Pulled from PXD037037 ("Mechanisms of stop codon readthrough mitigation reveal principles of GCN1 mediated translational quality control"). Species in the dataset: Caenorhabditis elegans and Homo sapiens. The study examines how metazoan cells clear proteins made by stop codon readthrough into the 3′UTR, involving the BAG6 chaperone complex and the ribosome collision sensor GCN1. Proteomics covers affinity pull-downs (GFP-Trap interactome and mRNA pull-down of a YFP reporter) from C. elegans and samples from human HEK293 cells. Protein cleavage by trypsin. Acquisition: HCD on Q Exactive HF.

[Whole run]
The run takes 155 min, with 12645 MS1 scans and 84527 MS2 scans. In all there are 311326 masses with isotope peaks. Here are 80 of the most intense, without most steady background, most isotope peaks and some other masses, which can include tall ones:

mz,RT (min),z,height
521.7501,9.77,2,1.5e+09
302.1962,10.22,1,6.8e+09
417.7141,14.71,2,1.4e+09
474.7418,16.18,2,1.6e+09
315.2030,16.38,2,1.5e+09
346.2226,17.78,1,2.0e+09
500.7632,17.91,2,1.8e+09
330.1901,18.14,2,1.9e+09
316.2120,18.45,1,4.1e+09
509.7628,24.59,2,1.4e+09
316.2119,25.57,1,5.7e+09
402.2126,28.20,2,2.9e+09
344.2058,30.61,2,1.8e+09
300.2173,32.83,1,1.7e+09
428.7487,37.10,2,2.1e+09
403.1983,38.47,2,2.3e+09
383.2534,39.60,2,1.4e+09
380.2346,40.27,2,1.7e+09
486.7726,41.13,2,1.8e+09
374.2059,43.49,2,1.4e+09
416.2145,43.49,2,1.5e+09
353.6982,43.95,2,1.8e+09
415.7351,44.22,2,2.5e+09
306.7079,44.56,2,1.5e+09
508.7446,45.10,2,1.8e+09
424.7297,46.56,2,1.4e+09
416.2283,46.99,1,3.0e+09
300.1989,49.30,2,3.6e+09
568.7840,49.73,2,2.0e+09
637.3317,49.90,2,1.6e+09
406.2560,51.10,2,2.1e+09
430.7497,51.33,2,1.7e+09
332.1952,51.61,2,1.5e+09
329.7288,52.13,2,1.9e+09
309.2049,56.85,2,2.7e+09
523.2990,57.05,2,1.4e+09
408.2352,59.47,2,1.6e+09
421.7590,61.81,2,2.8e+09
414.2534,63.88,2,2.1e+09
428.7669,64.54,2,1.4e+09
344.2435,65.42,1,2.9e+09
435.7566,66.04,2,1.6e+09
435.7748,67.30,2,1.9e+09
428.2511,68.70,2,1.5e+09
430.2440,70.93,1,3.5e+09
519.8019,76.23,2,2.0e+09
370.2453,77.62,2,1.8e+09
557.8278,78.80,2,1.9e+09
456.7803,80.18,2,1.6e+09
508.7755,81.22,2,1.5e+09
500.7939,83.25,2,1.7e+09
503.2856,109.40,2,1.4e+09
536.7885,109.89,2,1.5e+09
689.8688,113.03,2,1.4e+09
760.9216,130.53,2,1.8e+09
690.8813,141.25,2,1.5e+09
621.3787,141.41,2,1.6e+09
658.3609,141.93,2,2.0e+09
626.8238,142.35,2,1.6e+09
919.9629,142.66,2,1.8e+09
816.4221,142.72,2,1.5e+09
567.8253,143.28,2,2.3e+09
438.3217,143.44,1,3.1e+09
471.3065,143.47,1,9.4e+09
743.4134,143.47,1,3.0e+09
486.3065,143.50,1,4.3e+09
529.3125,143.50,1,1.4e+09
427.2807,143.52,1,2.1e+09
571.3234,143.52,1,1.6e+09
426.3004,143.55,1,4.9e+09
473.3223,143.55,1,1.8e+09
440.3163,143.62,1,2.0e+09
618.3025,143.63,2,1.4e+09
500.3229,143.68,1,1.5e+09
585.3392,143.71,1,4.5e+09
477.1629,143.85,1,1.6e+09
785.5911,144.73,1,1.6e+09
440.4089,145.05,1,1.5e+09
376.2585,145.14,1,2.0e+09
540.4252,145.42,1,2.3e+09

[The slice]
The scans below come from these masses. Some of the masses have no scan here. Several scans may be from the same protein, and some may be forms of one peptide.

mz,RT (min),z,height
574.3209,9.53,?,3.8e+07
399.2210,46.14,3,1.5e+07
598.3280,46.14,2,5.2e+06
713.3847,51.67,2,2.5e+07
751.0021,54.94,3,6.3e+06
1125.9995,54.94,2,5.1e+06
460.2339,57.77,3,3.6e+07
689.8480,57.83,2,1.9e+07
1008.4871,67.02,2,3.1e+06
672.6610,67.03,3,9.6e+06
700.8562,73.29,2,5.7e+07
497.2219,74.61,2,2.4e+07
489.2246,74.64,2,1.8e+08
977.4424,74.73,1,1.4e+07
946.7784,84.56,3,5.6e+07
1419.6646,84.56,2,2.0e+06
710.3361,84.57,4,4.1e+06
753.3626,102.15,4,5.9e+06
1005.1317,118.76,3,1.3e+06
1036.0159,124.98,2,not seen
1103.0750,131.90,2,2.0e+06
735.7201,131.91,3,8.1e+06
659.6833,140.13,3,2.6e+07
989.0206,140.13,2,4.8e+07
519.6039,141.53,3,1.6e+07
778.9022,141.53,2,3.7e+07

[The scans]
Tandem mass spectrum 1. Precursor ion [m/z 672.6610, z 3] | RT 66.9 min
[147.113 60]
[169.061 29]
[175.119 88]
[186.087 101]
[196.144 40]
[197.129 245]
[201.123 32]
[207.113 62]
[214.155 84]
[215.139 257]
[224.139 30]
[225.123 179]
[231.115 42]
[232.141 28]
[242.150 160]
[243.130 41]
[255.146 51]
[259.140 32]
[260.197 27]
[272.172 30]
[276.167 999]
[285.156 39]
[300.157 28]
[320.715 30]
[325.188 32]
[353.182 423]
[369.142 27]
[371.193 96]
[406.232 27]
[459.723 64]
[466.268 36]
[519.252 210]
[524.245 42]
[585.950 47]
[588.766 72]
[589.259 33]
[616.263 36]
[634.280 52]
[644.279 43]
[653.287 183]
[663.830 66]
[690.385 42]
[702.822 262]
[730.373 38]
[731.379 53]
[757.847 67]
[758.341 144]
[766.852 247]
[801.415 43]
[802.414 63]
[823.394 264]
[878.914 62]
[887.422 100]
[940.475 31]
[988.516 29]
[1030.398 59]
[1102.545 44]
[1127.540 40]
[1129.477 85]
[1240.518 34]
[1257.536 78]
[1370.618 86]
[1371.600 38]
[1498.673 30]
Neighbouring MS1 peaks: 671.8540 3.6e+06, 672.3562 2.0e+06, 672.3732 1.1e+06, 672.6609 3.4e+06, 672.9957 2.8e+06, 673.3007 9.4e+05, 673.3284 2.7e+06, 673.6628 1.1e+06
Peptide candidates:
1. ELQLQVEEEQRN[Deamidated]GADTR | confident
Annotated peaks: y1 175.119; LQ-CO internal 214.155; a2 215.139; b2-H2O 225.123; LQ internal 242.150; y2-NH3 259.140; y2 276.167; b3-H2O 353.182; b3 371.193; y8^2 459.723; b4-H2O 466.268; y5 519.252; y9^2 524.245; y10^2 588.766; y6-H2O 616.263; y6 634.280; y11-H2O^2 644.279; y11^2 653.287; y12^2 702.822; y13-H2O^2 757.847; y13-NH3^2 758.341; y13^2 766.852; y14^2 823.394; y15-NH3^2 878.914; y15^2 887.422

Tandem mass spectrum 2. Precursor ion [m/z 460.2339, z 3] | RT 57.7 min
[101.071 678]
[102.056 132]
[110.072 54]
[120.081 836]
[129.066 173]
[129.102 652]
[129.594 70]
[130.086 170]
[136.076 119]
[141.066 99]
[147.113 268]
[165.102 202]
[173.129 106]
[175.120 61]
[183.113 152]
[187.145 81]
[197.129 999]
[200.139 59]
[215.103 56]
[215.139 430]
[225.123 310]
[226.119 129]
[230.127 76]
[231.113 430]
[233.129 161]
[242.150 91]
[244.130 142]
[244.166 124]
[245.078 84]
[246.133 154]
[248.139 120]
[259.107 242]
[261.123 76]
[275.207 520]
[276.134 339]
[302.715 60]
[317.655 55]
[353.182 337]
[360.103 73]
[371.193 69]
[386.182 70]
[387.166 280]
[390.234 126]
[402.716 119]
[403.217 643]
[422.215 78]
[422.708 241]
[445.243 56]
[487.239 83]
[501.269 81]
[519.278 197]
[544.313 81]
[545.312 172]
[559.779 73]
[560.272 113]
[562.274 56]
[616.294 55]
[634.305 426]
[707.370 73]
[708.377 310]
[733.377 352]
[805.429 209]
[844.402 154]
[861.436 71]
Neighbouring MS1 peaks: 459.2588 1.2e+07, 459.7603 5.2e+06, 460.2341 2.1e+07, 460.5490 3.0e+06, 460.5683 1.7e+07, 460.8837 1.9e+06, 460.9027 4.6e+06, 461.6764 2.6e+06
Peptide candidates:
1. ELQFQVDEDKK | confident
Annotated peaks: Q immonium 101.071; a1 102.056; F immonium 120.081; y1-H2O 129.102; y2-NH3^2 129.594; y1-NH3 130.086; y1 147.113; a2 215.139; b2-H2O 225.123; y2 275.207; y5^2 317.655; b3-H2O 353.182; DED internal 360.103; b3 371.193; y3 390.234; y7-H2O^2 422.215; y7-NH3^2 422.708; y4-H2O 501.269; y4 519.278; y9-H2O^2 559.779; y9-NH3^2 560.272; y5-H2O 616.294; y5 634.305; y6 733.377; y7-NH3 844.402; y7 861.436

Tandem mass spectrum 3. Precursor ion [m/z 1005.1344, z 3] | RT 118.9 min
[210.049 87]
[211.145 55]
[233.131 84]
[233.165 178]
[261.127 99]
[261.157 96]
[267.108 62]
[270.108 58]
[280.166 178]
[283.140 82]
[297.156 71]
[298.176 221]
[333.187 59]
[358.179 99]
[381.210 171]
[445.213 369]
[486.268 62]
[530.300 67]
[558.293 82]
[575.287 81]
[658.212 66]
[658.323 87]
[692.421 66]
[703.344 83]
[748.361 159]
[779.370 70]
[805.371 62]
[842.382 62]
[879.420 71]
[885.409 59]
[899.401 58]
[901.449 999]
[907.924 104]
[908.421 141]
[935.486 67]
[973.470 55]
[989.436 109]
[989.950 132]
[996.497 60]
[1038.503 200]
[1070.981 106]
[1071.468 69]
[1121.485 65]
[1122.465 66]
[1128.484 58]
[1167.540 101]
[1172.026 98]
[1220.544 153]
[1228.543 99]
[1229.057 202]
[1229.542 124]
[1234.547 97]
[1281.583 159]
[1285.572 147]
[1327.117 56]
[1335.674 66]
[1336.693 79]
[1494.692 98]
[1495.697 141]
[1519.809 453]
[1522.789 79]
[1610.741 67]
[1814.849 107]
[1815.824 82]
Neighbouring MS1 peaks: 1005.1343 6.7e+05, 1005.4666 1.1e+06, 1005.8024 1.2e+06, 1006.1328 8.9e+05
Peptide candidates:
1. SPIM[Oxidation]INSNYYGFDTLNEHPTQNQASR | confident
Annotated peaks: PI internal 211.145; IM[Oxidation]-CO internal 233.131; IM[Oxidation] internal 261.127; EH internal 267.108; b3-H2O 280.166; b3 298.176; y3 333.187; PIM[Oxidation] internal 358.179; b4-CH4SO 381.210; b4 445.213; a5 530.300; b5 558.293; y5 575.287; y6 703.344; y13^2 748.361; y15^2 879.420; y16-NH3^2 899.401; y8 901.449; y16^2 907.924; y16^2 13C 908.421; y9 1038.503; y18^2 1070.981; y10 1167.540; y21^2 1228.543; y11 1281.583; y13 1495.697; y14 1610.741; y16 1814.849

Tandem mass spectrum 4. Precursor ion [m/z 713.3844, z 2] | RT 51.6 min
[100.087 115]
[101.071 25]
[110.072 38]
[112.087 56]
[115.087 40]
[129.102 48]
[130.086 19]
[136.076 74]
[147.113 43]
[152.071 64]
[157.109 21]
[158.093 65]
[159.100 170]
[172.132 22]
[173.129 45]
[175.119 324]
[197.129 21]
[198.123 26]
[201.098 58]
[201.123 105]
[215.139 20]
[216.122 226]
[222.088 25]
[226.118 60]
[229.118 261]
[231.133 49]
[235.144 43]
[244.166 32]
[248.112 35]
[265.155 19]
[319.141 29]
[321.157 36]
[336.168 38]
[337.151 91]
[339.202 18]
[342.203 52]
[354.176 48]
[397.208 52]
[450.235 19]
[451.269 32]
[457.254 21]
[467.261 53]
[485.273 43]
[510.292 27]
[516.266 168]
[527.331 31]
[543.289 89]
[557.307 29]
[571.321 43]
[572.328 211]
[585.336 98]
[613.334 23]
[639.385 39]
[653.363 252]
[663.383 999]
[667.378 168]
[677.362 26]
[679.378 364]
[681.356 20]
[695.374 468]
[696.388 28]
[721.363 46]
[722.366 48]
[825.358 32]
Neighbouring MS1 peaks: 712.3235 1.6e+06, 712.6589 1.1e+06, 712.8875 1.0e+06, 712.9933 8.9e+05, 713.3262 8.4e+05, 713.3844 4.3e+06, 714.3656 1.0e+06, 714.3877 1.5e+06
Peptide candidates: unassigned

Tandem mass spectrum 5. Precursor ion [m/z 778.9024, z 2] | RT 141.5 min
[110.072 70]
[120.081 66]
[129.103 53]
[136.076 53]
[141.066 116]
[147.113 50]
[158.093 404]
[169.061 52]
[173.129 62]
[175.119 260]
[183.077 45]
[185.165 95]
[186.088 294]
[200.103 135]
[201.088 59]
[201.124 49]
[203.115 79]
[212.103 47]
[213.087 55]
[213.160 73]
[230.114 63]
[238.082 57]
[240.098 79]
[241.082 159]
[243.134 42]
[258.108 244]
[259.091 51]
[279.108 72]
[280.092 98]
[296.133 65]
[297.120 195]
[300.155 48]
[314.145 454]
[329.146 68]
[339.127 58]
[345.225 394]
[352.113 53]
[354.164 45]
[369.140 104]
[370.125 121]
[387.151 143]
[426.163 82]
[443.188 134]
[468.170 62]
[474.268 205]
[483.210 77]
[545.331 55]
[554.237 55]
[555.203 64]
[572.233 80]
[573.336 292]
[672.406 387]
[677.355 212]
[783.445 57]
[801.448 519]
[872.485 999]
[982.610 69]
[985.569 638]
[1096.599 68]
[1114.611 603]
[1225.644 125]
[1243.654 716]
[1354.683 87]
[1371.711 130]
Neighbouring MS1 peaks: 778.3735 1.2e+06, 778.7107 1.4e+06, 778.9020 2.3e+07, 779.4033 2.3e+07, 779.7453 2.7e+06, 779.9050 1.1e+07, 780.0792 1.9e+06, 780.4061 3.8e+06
Peptide candidates:
1. NAQEELAEVVEGLR | confident
Annotated peaks: a2 158.093; b2-NH3 169.061; y1 175.119; AE-H2O internal 183.077; b2 186.088; AQ internal 200.103; AE internal 201.088; QE-CO internal 230.114; QE-H2O internal 240.098; EE-H2O internal 241.082; EL internal 243.134; QE internal 258.108; EE internal 259.091; b3-H2O 296.133; b3-NH3 297.120; AEV internal 300.155; b3 314.145; AQE internal 329.146; y3 345.225; QEE-H2O internal 369.140; QEE internal 387.151; b4-NH3 426.163; b4 443.188; y4 474.268; b5-NH3 555.203; b5 572.233; y5 573.336; y6 672.406; y12-H2O^2 677.355; y7 801.448; y8 872.485; y9 985.569; y10-H2O 1096.599; y10 1114.611; y11-H2O 1225.644; y11 1243.654; y12-NH3 1354.683; y12 1371.711

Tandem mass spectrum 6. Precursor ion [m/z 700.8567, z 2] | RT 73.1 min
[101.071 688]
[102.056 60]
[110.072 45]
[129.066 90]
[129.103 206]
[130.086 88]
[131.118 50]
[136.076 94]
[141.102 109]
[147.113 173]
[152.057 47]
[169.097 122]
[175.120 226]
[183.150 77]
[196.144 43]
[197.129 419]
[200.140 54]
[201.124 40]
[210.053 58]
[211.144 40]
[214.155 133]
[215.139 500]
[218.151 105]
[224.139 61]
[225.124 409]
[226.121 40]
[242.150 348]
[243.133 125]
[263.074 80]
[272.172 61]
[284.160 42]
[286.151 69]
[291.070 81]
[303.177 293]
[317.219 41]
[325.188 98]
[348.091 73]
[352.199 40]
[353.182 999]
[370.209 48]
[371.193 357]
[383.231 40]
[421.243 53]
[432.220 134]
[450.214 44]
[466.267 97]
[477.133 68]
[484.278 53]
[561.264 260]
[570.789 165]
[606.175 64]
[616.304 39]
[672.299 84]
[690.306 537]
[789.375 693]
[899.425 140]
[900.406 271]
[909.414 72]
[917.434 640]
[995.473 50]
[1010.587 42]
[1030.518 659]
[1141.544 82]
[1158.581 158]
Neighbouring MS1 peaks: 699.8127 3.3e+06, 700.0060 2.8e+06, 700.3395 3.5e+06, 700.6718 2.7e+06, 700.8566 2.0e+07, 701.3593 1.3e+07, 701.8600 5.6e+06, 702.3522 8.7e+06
Peptide candidates:
1. ELQLQVEEEQR | confident
Annotated peaks: Q immonium 101.071; a1 102.056; y1 175.120; LQ-CO internal 214.155; a2 215.139; b2-H2O 225.124; LQ internal 242.150; b2 243.133; y2-NH3 286.151; y2 303.177; b3-H2O 353.182; QLQ internal 370.209; b3 371.193; y3 432.220; y7-H2O^2 450.214; b4-H2O 466.267; b4 484.278; y4 561.264; y9-H2O^2 570.789; y5-H2O 672.299; y5 690.306; y6 789.375; y7-H2O 899.425; y7-NH3 900.406; y7 917.434; y8 1030.518; y9-NH3 1141.544; y9 1158.581

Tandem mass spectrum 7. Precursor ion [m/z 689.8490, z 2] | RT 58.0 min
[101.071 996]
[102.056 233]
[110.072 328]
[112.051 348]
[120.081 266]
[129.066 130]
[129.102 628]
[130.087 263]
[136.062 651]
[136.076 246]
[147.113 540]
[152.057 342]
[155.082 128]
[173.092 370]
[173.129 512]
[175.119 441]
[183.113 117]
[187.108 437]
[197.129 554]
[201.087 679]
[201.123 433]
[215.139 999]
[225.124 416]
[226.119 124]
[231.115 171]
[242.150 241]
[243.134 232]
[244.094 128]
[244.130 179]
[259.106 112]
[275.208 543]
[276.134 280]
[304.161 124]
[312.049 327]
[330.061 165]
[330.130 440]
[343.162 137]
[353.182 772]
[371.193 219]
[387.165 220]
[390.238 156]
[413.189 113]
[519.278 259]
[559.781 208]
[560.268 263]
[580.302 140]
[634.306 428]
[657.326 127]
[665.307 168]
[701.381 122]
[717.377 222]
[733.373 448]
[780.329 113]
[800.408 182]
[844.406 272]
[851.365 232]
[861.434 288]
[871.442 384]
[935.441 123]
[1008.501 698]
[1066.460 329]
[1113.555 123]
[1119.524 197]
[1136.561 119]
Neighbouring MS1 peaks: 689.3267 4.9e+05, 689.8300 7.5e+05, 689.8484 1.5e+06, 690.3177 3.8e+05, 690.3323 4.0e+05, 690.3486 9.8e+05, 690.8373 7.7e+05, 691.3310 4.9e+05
The same neutral mass as scan 2, in a different charge state and at about the same time. Shared peaks include that scan's b3, y1, y2, y3, y4, y5, y6 and y7.
Peptide candidates:
1. ELQFQVDEDKK | confident
Annotated peaks: Q immonium 101.071; a1 102.056; F immonium 120.081; y1-H2O 129.102; y1-NH3 130.087; y1 147.113; a2 215.139; b2-H2O 225.124; b2 243.134; y2 275.208; QVD internal 343.162; b3-H2O 353.182; b3 371.193; y3 390.238; y4 519.278; y9-H2O^2 559.781; y9-NH3^2 560.268; y5 634.306; y6 733.373; y7-NH3 844.406; y7 861.434; y8 1008.501; y9-NH3 1119.524; y9 1136.561

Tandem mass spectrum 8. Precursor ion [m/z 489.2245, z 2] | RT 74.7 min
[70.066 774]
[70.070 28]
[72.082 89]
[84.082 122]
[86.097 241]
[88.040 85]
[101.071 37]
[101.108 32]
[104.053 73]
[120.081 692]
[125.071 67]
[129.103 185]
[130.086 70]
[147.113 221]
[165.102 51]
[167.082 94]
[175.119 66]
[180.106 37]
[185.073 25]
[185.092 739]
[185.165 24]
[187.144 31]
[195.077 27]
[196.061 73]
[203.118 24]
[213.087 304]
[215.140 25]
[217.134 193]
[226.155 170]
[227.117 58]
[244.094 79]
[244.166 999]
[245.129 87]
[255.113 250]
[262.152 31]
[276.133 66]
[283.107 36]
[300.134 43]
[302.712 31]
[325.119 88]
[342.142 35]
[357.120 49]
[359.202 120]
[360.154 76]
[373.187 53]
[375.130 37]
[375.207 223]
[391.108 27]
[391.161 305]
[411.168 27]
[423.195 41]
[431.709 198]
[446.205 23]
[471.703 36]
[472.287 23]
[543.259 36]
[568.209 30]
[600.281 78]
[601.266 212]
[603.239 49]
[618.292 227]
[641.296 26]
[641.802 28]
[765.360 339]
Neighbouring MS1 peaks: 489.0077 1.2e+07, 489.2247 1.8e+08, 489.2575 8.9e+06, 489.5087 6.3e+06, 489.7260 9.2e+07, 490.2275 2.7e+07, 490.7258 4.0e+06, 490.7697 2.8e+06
Peptide candidates:
1. DPFQDMPK | confident
Annotated peaks: P immonium 70.066; K-NH3 immonium 84.082; a1 88.040; Q immonium 101.071; K immonium 101.108; M immonium 104.053; F immonium 120.081; y1-H2O 129.103; y1-NH3 130.086; y1 147.113; a2 185.092; b2-H2O 195.077; b2 213.087; PF-CO internal 217.134; y2-H2O 226.155; QD internal 244.094; y2 244.166; PF internal 245.129; FQ internal 276.133; b3-H2O 342.142; b3 360.154; PFQ internal 373.187; y3 375.207; FQD internal 391.161; y7-NH3^2 423.195; y7^2 431.709; y5-H2O 600.281; y5-NH3 601.266; b5 603.239; y5 618.292; y6 765.360

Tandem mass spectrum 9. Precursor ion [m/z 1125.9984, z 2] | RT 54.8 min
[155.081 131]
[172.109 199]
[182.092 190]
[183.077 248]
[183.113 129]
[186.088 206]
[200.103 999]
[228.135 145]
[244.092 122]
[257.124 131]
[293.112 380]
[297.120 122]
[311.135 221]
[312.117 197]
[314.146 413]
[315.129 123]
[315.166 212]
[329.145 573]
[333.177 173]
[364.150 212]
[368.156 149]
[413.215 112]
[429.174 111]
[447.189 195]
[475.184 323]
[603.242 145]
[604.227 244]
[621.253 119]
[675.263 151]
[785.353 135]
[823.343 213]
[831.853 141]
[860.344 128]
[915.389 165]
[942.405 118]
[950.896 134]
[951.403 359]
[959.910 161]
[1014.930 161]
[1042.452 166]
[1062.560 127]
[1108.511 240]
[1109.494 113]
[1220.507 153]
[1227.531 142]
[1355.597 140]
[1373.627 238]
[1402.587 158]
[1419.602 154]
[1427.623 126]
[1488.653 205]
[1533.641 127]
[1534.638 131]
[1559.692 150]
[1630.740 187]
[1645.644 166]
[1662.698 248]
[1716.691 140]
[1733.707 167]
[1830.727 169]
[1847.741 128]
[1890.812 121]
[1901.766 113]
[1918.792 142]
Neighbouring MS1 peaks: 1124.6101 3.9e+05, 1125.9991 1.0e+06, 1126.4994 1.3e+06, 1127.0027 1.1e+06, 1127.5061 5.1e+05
Peptide candidates:
1. QAEYEAADARDQANEANAQVS | confident
Annotated peaks: a2 172.109; b2-H2O 182.092; b2-NH3 183.077; AN internal 186.088; b2 200.103; QV internal 228.135; DQ internal 244.092; ANA internal 257.124; EY internal 293.112; b3-H2O 311.135; b3-NH3 312.117; QAN internal 314.146; DQA internal 315.129; y3-H2O 315.166; b3 329.145; y3 333.177; AEY internal 364.150; NAQV internal 413.215; DQAN internal 429.174; b4-NH3 475.184; b5-H2O 603.242; b5-NH3 604.227; b5 621.253; b6-NH3 675.263; b15-NH3^2 823.343; b15^2 831.853; b8-H2O 860.344; b17-H2O^2 915.389; b18-H2O^2 950.896; b18-NH3^2 951.403; b18^2 959.910; b19-H2O^2 1014.930; b11 1220.507; y13 1373.627; b13-NH3 1402.587; b13 1419.602; y14 1488.653; b14 1533.641; b14 13C 1534.638; y15 1559.692; y16 1630.740; b15-NH3 1645.644; b15 1662.698; b16-NH3 1716.691; b16 1733.707; b17-NH3 1830.727; a18 1890.812; b18-NH3 1901.766; b18 1918.792

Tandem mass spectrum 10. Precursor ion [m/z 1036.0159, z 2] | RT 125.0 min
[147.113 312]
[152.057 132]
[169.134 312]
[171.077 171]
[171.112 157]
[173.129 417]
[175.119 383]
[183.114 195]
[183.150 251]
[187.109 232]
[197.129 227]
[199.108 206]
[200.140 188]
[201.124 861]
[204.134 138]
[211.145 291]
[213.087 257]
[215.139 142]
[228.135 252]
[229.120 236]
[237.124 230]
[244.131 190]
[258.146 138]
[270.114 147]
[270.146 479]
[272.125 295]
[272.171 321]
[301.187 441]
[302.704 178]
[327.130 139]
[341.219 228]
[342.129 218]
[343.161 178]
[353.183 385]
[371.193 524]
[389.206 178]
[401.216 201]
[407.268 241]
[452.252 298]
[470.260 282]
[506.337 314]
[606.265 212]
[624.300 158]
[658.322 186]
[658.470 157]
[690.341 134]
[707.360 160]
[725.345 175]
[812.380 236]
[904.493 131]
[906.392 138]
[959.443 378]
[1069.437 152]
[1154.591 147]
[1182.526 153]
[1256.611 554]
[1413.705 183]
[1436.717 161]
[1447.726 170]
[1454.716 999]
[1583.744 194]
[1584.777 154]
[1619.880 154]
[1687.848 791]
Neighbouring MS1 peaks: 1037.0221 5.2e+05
Peptide candidates:
1. TVTSVEPTPTVFSTSFQDK | confident
Annotated peaks: y1 147.113; a2 173.129; b2-H2O 183.114; b2 201.124; y2-H2O 244.131; b4-H2O 371.193; b4 389.206; b5-H2O 470.260; y5 624.300; y6 725.345; y7 812.380; y8 959.443; y11 1256.611; y13-H2O 1436.717; b14 1447.726; y13 1454.716; y14 1583.744

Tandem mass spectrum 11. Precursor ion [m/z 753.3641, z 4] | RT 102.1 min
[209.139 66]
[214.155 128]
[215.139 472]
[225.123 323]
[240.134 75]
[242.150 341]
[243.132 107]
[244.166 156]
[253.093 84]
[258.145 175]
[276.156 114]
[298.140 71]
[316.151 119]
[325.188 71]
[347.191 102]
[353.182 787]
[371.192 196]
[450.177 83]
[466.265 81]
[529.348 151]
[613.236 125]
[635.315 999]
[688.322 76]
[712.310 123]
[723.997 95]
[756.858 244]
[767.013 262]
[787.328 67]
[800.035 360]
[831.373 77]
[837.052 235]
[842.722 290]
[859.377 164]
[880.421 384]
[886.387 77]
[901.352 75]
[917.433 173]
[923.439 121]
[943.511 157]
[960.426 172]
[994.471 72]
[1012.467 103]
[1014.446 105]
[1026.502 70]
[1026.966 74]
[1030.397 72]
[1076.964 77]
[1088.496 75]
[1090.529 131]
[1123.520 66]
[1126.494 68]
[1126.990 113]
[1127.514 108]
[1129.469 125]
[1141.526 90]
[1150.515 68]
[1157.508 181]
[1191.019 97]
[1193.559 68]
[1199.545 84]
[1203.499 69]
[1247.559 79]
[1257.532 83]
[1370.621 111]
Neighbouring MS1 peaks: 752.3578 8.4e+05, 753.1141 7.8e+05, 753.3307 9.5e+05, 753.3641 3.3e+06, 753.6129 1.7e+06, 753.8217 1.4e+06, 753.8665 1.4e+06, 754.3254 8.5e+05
Peptide candidates:
1. ELQLQVEEEQRN[Deamidated]GADTREQFFNAEK at M+1 | fairly confident
Annotated peaks: LQ-CO internal 214.155; a2 215.139; b2-H2O 225.123; LQ internal 242.150; b2 243.132; y2-H2O 258.145; y2 276.156; y3 347.191; b3-H2O 353.182; b3 371.192; b4-H2O 466.265; y10^2 635.315; y18^3 723.997; y13^2 756.858; y19^3 767.013; y20^3 800.035; y21^3 842.722; y22^3 880.421; y8-H2O 994.471; y8 1012.467; y20^2 1199.545

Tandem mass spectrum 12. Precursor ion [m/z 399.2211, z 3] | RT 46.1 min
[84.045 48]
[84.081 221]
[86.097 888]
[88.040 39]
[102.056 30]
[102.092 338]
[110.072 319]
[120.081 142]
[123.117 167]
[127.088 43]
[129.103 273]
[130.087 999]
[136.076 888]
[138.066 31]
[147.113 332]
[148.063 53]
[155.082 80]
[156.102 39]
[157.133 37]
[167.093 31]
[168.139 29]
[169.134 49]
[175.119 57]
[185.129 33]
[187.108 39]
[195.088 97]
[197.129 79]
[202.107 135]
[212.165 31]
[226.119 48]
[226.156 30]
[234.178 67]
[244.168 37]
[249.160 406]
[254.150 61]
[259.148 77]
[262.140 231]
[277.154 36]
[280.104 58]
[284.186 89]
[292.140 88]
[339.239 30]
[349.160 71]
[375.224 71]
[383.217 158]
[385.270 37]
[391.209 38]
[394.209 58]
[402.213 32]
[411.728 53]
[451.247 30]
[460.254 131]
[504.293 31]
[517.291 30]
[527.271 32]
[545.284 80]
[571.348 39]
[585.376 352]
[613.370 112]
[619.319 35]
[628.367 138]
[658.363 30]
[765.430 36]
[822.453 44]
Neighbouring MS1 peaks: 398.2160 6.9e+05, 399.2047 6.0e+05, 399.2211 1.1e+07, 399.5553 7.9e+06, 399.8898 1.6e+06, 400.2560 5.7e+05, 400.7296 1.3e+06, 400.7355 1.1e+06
Peptide candidates:
1. IYPGHGPVIDK | confident
Annotated peaks: K-NH3 immonium 84.081; L/I immonium 86.097; D immonium 88.040; H immonium 110.072; PG-CO internal 127.088; y1-H2O 129.103; y1-NH3 130.087; Y immonium 136.076; y1 147.113; PG internal 155.082; GH-CO internal 167.093; PV-CO internal 169.134; GH internal 195.088; PV internal 197.129; a2 249.160; GPV internal 254.150; b2-H2O 259.148; y2 262.140; b2 277.154; PGH internal 292.140; PGHG internal 349.160; y3 375.224; y7^2 383.217; HGPV internal 391.209; b8-H2O^2 402.213; y8^2 411.728; y9-H2O^2 451.247; y9^2 460.254; PGHGPV internal 545.284; y5 571.348; y6 628.367; y7 765.430; y8 822.453

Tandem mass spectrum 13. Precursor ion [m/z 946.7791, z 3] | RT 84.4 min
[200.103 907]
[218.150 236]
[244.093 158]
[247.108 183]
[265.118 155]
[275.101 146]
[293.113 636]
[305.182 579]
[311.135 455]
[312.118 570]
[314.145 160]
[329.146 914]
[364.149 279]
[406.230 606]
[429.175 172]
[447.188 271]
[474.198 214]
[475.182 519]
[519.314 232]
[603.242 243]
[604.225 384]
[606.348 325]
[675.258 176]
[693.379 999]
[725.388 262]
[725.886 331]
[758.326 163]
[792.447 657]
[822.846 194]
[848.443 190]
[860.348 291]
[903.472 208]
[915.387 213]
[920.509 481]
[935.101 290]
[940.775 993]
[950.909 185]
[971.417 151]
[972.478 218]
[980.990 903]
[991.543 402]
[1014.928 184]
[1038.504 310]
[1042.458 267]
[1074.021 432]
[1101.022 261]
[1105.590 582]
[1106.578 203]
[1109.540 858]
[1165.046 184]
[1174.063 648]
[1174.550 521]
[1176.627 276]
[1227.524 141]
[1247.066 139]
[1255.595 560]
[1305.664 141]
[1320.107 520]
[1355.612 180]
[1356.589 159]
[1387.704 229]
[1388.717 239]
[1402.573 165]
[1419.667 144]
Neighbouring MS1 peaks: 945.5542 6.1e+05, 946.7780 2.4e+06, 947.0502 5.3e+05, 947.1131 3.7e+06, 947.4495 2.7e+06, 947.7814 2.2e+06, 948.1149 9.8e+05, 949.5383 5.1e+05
Relative to scan 9, this peptide measures about 587.33 Da heavier. The peaks in common include scan 9's b2 and b3. Moved by the same mass: that scan's y3 to 920.509 (y9 here).
Peptide candidates:
1. QAEYEAADARDQANEANAQVSSLTSAK | confident
Annotated peaks: b2 200.103; y2 218.150; DQ internal 244.093; EY-CO internal 265.118; EY-H2O internal 275.101; EY internal 293.113; y3 305.182; b3-H2O 311.135; b3-NH3 312.118; QAN internal 314.145; b3 329.146; AEY internal 364.149; y4 406.230; DQAN internal 429.175; b4-H2O 474.198; b4-NH3 475.182; y5 519.314; b5-H2O 603.242; b5-NH3 604.225; y6 606.348; b6-NH3 675.258; y7 693.379; b14-H2O^2 758.326; y8 792.447; b15-H2O^2 822.846; b8-H2O 860.348; y9-NH3 903.472; b17-H2O^2 915.387; y9 920.509; prec-H2O^3 940.775; b18-H2O^2 950.909; y19-NH3^2 972.478; y19^2 980.990; y10 991.543; b19-H2O^2 1014.928; y20^2 1038.504; y21^2 1074.021; y22-NH3^2 1101.022; y11 1105.590; y22^2 1109.540; y23-H2O^2 1165.046; y23^2 1174.063; y12 1176.627; y24^2 1255.595; y13 1305.664; y25^2 1320.107; prec^2 1419.667

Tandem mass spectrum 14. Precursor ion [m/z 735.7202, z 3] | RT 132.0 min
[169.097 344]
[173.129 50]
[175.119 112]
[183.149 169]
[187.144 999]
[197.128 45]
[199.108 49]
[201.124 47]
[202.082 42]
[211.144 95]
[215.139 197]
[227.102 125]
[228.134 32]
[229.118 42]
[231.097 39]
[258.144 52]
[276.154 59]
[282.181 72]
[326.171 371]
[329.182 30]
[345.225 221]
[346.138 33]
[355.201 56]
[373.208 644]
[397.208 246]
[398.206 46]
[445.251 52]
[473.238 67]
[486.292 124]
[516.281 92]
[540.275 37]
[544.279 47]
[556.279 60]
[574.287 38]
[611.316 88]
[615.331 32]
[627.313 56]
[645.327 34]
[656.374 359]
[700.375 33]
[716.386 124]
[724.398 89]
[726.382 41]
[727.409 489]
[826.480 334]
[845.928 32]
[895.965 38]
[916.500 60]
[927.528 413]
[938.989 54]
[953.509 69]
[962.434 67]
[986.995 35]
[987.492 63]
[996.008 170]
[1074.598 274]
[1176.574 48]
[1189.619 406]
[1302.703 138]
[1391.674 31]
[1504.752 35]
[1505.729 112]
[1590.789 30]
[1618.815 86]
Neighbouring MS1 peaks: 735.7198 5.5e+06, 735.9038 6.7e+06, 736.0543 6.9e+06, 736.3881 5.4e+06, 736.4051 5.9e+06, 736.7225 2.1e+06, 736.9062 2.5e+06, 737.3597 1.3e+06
Peptide candidates:
1. TLNSVQDRFDISITELPEK | confident
Annotated peaks: a2 187.144; b2-H2O 197.128; b2 215.139; y2-H2O 258.144; y2 276.154; b3 329.182; y3-H2O 355.201; y3 373.208; b4-H2O 398.206; y4 486.292; y5 615.331; b11^2 645.327; y6 716.386; y12^2 724.398; y14^2 845.928; y8 916.500; y16^2 938.989; y17-H2O^2 986.995; y17-NH3^2 987.492; y17^2 996.008; b10 1176.574; b14 1590.789

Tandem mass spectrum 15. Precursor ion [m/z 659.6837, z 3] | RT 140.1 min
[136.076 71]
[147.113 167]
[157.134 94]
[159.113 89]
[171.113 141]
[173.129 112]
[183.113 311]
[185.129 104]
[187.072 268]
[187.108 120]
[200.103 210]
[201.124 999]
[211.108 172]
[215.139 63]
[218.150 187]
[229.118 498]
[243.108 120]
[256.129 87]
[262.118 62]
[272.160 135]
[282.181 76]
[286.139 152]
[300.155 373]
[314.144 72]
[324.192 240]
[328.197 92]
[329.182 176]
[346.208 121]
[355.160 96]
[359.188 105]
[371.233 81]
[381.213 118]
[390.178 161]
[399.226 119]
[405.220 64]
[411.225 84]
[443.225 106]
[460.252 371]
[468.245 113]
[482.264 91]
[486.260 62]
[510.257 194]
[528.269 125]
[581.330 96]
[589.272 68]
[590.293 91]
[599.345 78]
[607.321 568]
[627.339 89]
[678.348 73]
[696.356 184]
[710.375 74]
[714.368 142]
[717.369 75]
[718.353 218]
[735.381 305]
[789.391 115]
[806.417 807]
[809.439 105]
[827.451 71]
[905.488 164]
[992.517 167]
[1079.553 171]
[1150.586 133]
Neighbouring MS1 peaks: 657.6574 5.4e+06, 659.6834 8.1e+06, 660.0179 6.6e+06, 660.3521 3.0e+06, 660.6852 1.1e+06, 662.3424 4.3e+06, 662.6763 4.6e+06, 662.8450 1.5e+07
Peptide candidates:
1. EVLGEVSLASSVAQFNQAK | confident
Annotated peaks: y1 147.113; LA-CO internal 157.134; VS-CO internal 159.113; LG internal 171.113; LA internal 185.129; GE internal 187.072; VS internal 187.108; AQ internal 200.103; a2 201.124; b2-H2O 211.108; y2 218.150; b2 229.118; NQ internal 243.108; FN internal 262.118; SLA internal 272.160; GEV internal 286.139; LGE internal 300.155; NQA internal 314.144; b3-H2O 324.192; y3-H2O 328.197; y3-NH3 329.182; y3 346.208; a4 371.233; b4-H2O 381.213; QFN internal 390.178; b4 399.226; y4-NH3 443.225; y4 460.252; b5-H2O 510.257; b5 528.269; y5-NH3 590.293; a6 599.345; y5 607.321; b6 627.339; b7-H2O 696.356; b7 714.368; y6-NH3 718.353; y6 735.381; y7-NH3 789.391; y7 806.417; b8-H2O 809.439; b8 827.451; y8 905.488; y9 992.517; y10 1079.553; y11 1150.586

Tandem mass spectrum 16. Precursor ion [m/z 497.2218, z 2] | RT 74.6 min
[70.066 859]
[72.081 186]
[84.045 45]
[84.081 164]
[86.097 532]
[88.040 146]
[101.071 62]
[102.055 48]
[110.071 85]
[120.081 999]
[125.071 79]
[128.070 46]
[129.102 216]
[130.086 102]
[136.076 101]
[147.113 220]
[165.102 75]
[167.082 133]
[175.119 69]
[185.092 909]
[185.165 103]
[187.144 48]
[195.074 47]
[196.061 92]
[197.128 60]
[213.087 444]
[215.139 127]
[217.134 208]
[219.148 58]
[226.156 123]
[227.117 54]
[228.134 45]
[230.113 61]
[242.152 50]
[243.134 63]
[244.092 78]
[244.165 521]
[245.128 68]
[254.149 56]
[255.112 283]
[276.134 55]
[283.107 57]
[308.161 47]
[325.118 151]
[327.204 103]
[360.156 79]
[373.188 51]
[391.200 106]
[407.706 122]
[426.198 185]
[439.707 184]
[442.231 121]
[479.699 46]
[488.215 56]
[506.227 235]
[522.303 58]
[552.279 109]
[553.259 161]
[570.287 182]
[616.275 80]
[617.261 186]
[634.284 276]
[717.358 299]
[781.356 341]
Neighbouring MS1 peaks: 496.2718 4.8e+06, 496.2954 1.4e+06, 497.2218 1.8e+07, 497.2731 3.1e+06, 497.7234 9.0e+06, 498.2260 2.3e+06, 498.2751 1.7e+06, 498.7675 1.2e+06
Against scan 8, the neutral mass is about 15.99 Da heavier. The peaks in common include scan 8's b2, b3, y1 and y2. Moved by the same mass, divided by the ion's charge: that scan's y3 to 391.200, y5 to 634.284, y6 to 781.356, y7^2 to 439.707.
Peptide candidates:
1. DPFQDM[Oxidation]PK | confident
Annotated peaks: P immonium 70.066; Q-NH3 immonium 84.045; K-NH3 immonium 84.081; a1 88.040; Q immonium 101.071; F immonium 120.081; y1-H2O 129.102; y1-NH3 130.086; y1 147.113; a2 185.092; b2-H2O 195.074; b2 213.087; PF-CO internal 217.134; y2-H2O 226.156; QD internal 244.092; y2 244.165; PF internal 245.128; FQ internal 276.134; y3-CH4SO 327.204; b3 360.156; y3-H2O 373.188; y3 391.200; y7-CH4SO^2 407.706; y7^2 439.707; y4-CH4SO 442.231; b4 488.215; y4 506.227; y5-CH4SO 570.287; y5-H2O 616.275; y5-NH3 617.261; y5 634.284; y6-CH4SO 717.358; y6 781.356

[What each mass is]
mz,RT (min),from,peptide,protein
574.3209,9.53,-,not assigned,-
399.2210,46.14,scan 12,IYPGHGPVIDK,Y53F4B.39
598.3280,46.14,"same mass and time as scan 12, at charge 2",IYPGHGPVIDK,Y53F4B.39
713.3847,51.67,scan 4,not assigned,-
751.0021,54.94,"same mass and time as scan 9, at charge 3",QAEYEAADARDQANEANAQVS,unc-54
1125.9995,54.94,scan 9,QAEYEAADARDQANEANAQVS,unc-54
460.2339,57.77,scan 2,ELQFQVDEDKK,unc-54
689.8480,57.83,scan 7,ELQFQVDEDKK,unc-54
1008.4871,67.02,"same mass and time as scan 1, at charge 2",ELQLQVEEEQRN[Deamidated]GADTR,unc-54
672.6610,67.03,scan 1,ELQLQVEEEQRN[Deamidated]GADTR,unc-54
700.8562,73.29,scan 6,ELQLQVEEEQR,unc-54
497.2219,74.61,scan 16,DPFQDM[Oxidation]PK,eef-1G
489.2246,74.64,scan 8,DPFQDMPK,eef-1G
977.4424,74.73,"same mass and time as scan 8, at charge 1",DPFQDMPK,eef-1G
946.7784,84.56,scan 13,QAEYEAADARDQANEANAQVSSLTSAK,unc-54
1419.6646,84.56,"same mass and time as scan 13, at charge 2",QAEYEAADARDQANEANAQVSSLTSAK,unc-54
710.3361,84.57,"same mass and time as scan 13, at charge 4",QAEYEAADARDQANEANAQVSSLTSAK,unc-54
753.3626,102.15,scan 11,ELQLQVEEEQRN[Deamidated]GADTREQFFNAEK at M+1,unc-54
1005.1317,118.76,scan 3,SPIM[Oxidation]INSNYYGFDTLNEHPTQNQASR,cpt-1
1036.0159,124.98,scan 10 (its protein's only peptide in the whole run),TVTSVEPTPTVFSTSFQDK,ipla-6 (rests on one peptide)
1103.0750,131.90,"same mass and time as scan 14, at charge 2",TLNSVQDRFDISITELPEK,hel-1
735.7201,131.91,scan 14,TLNSVQDRFDISITELPEK,hel-1
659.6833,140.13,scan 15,EVLGEVSLASSVAQFNQAK,eef-1G
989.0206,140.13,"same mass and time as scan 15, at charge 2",EVLGEVSLASSVAQFNQAK,eef-1G
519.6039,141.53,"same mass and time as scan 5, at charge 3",NAQEELAEVVEGLR,unc-54
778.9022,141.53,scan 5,NAQEELAEVVEGLR,unc-54

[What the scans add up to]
- Scans 1, 2, 5, 6, 7, 9, 11 and 13: 7 peptides of Myosin-4 (unc-54, P02566). These scans cover residues 1495-1508, 1661-1685, 1710-1736 and 1858-1868 of its 1963 residues.
- Scans 8, 15 and 16: 2 peptides of Probable elongation factor 1-gamma (eef-1G, P54412). These scans cover residues 180-198 and 241-248 of its 398 residues.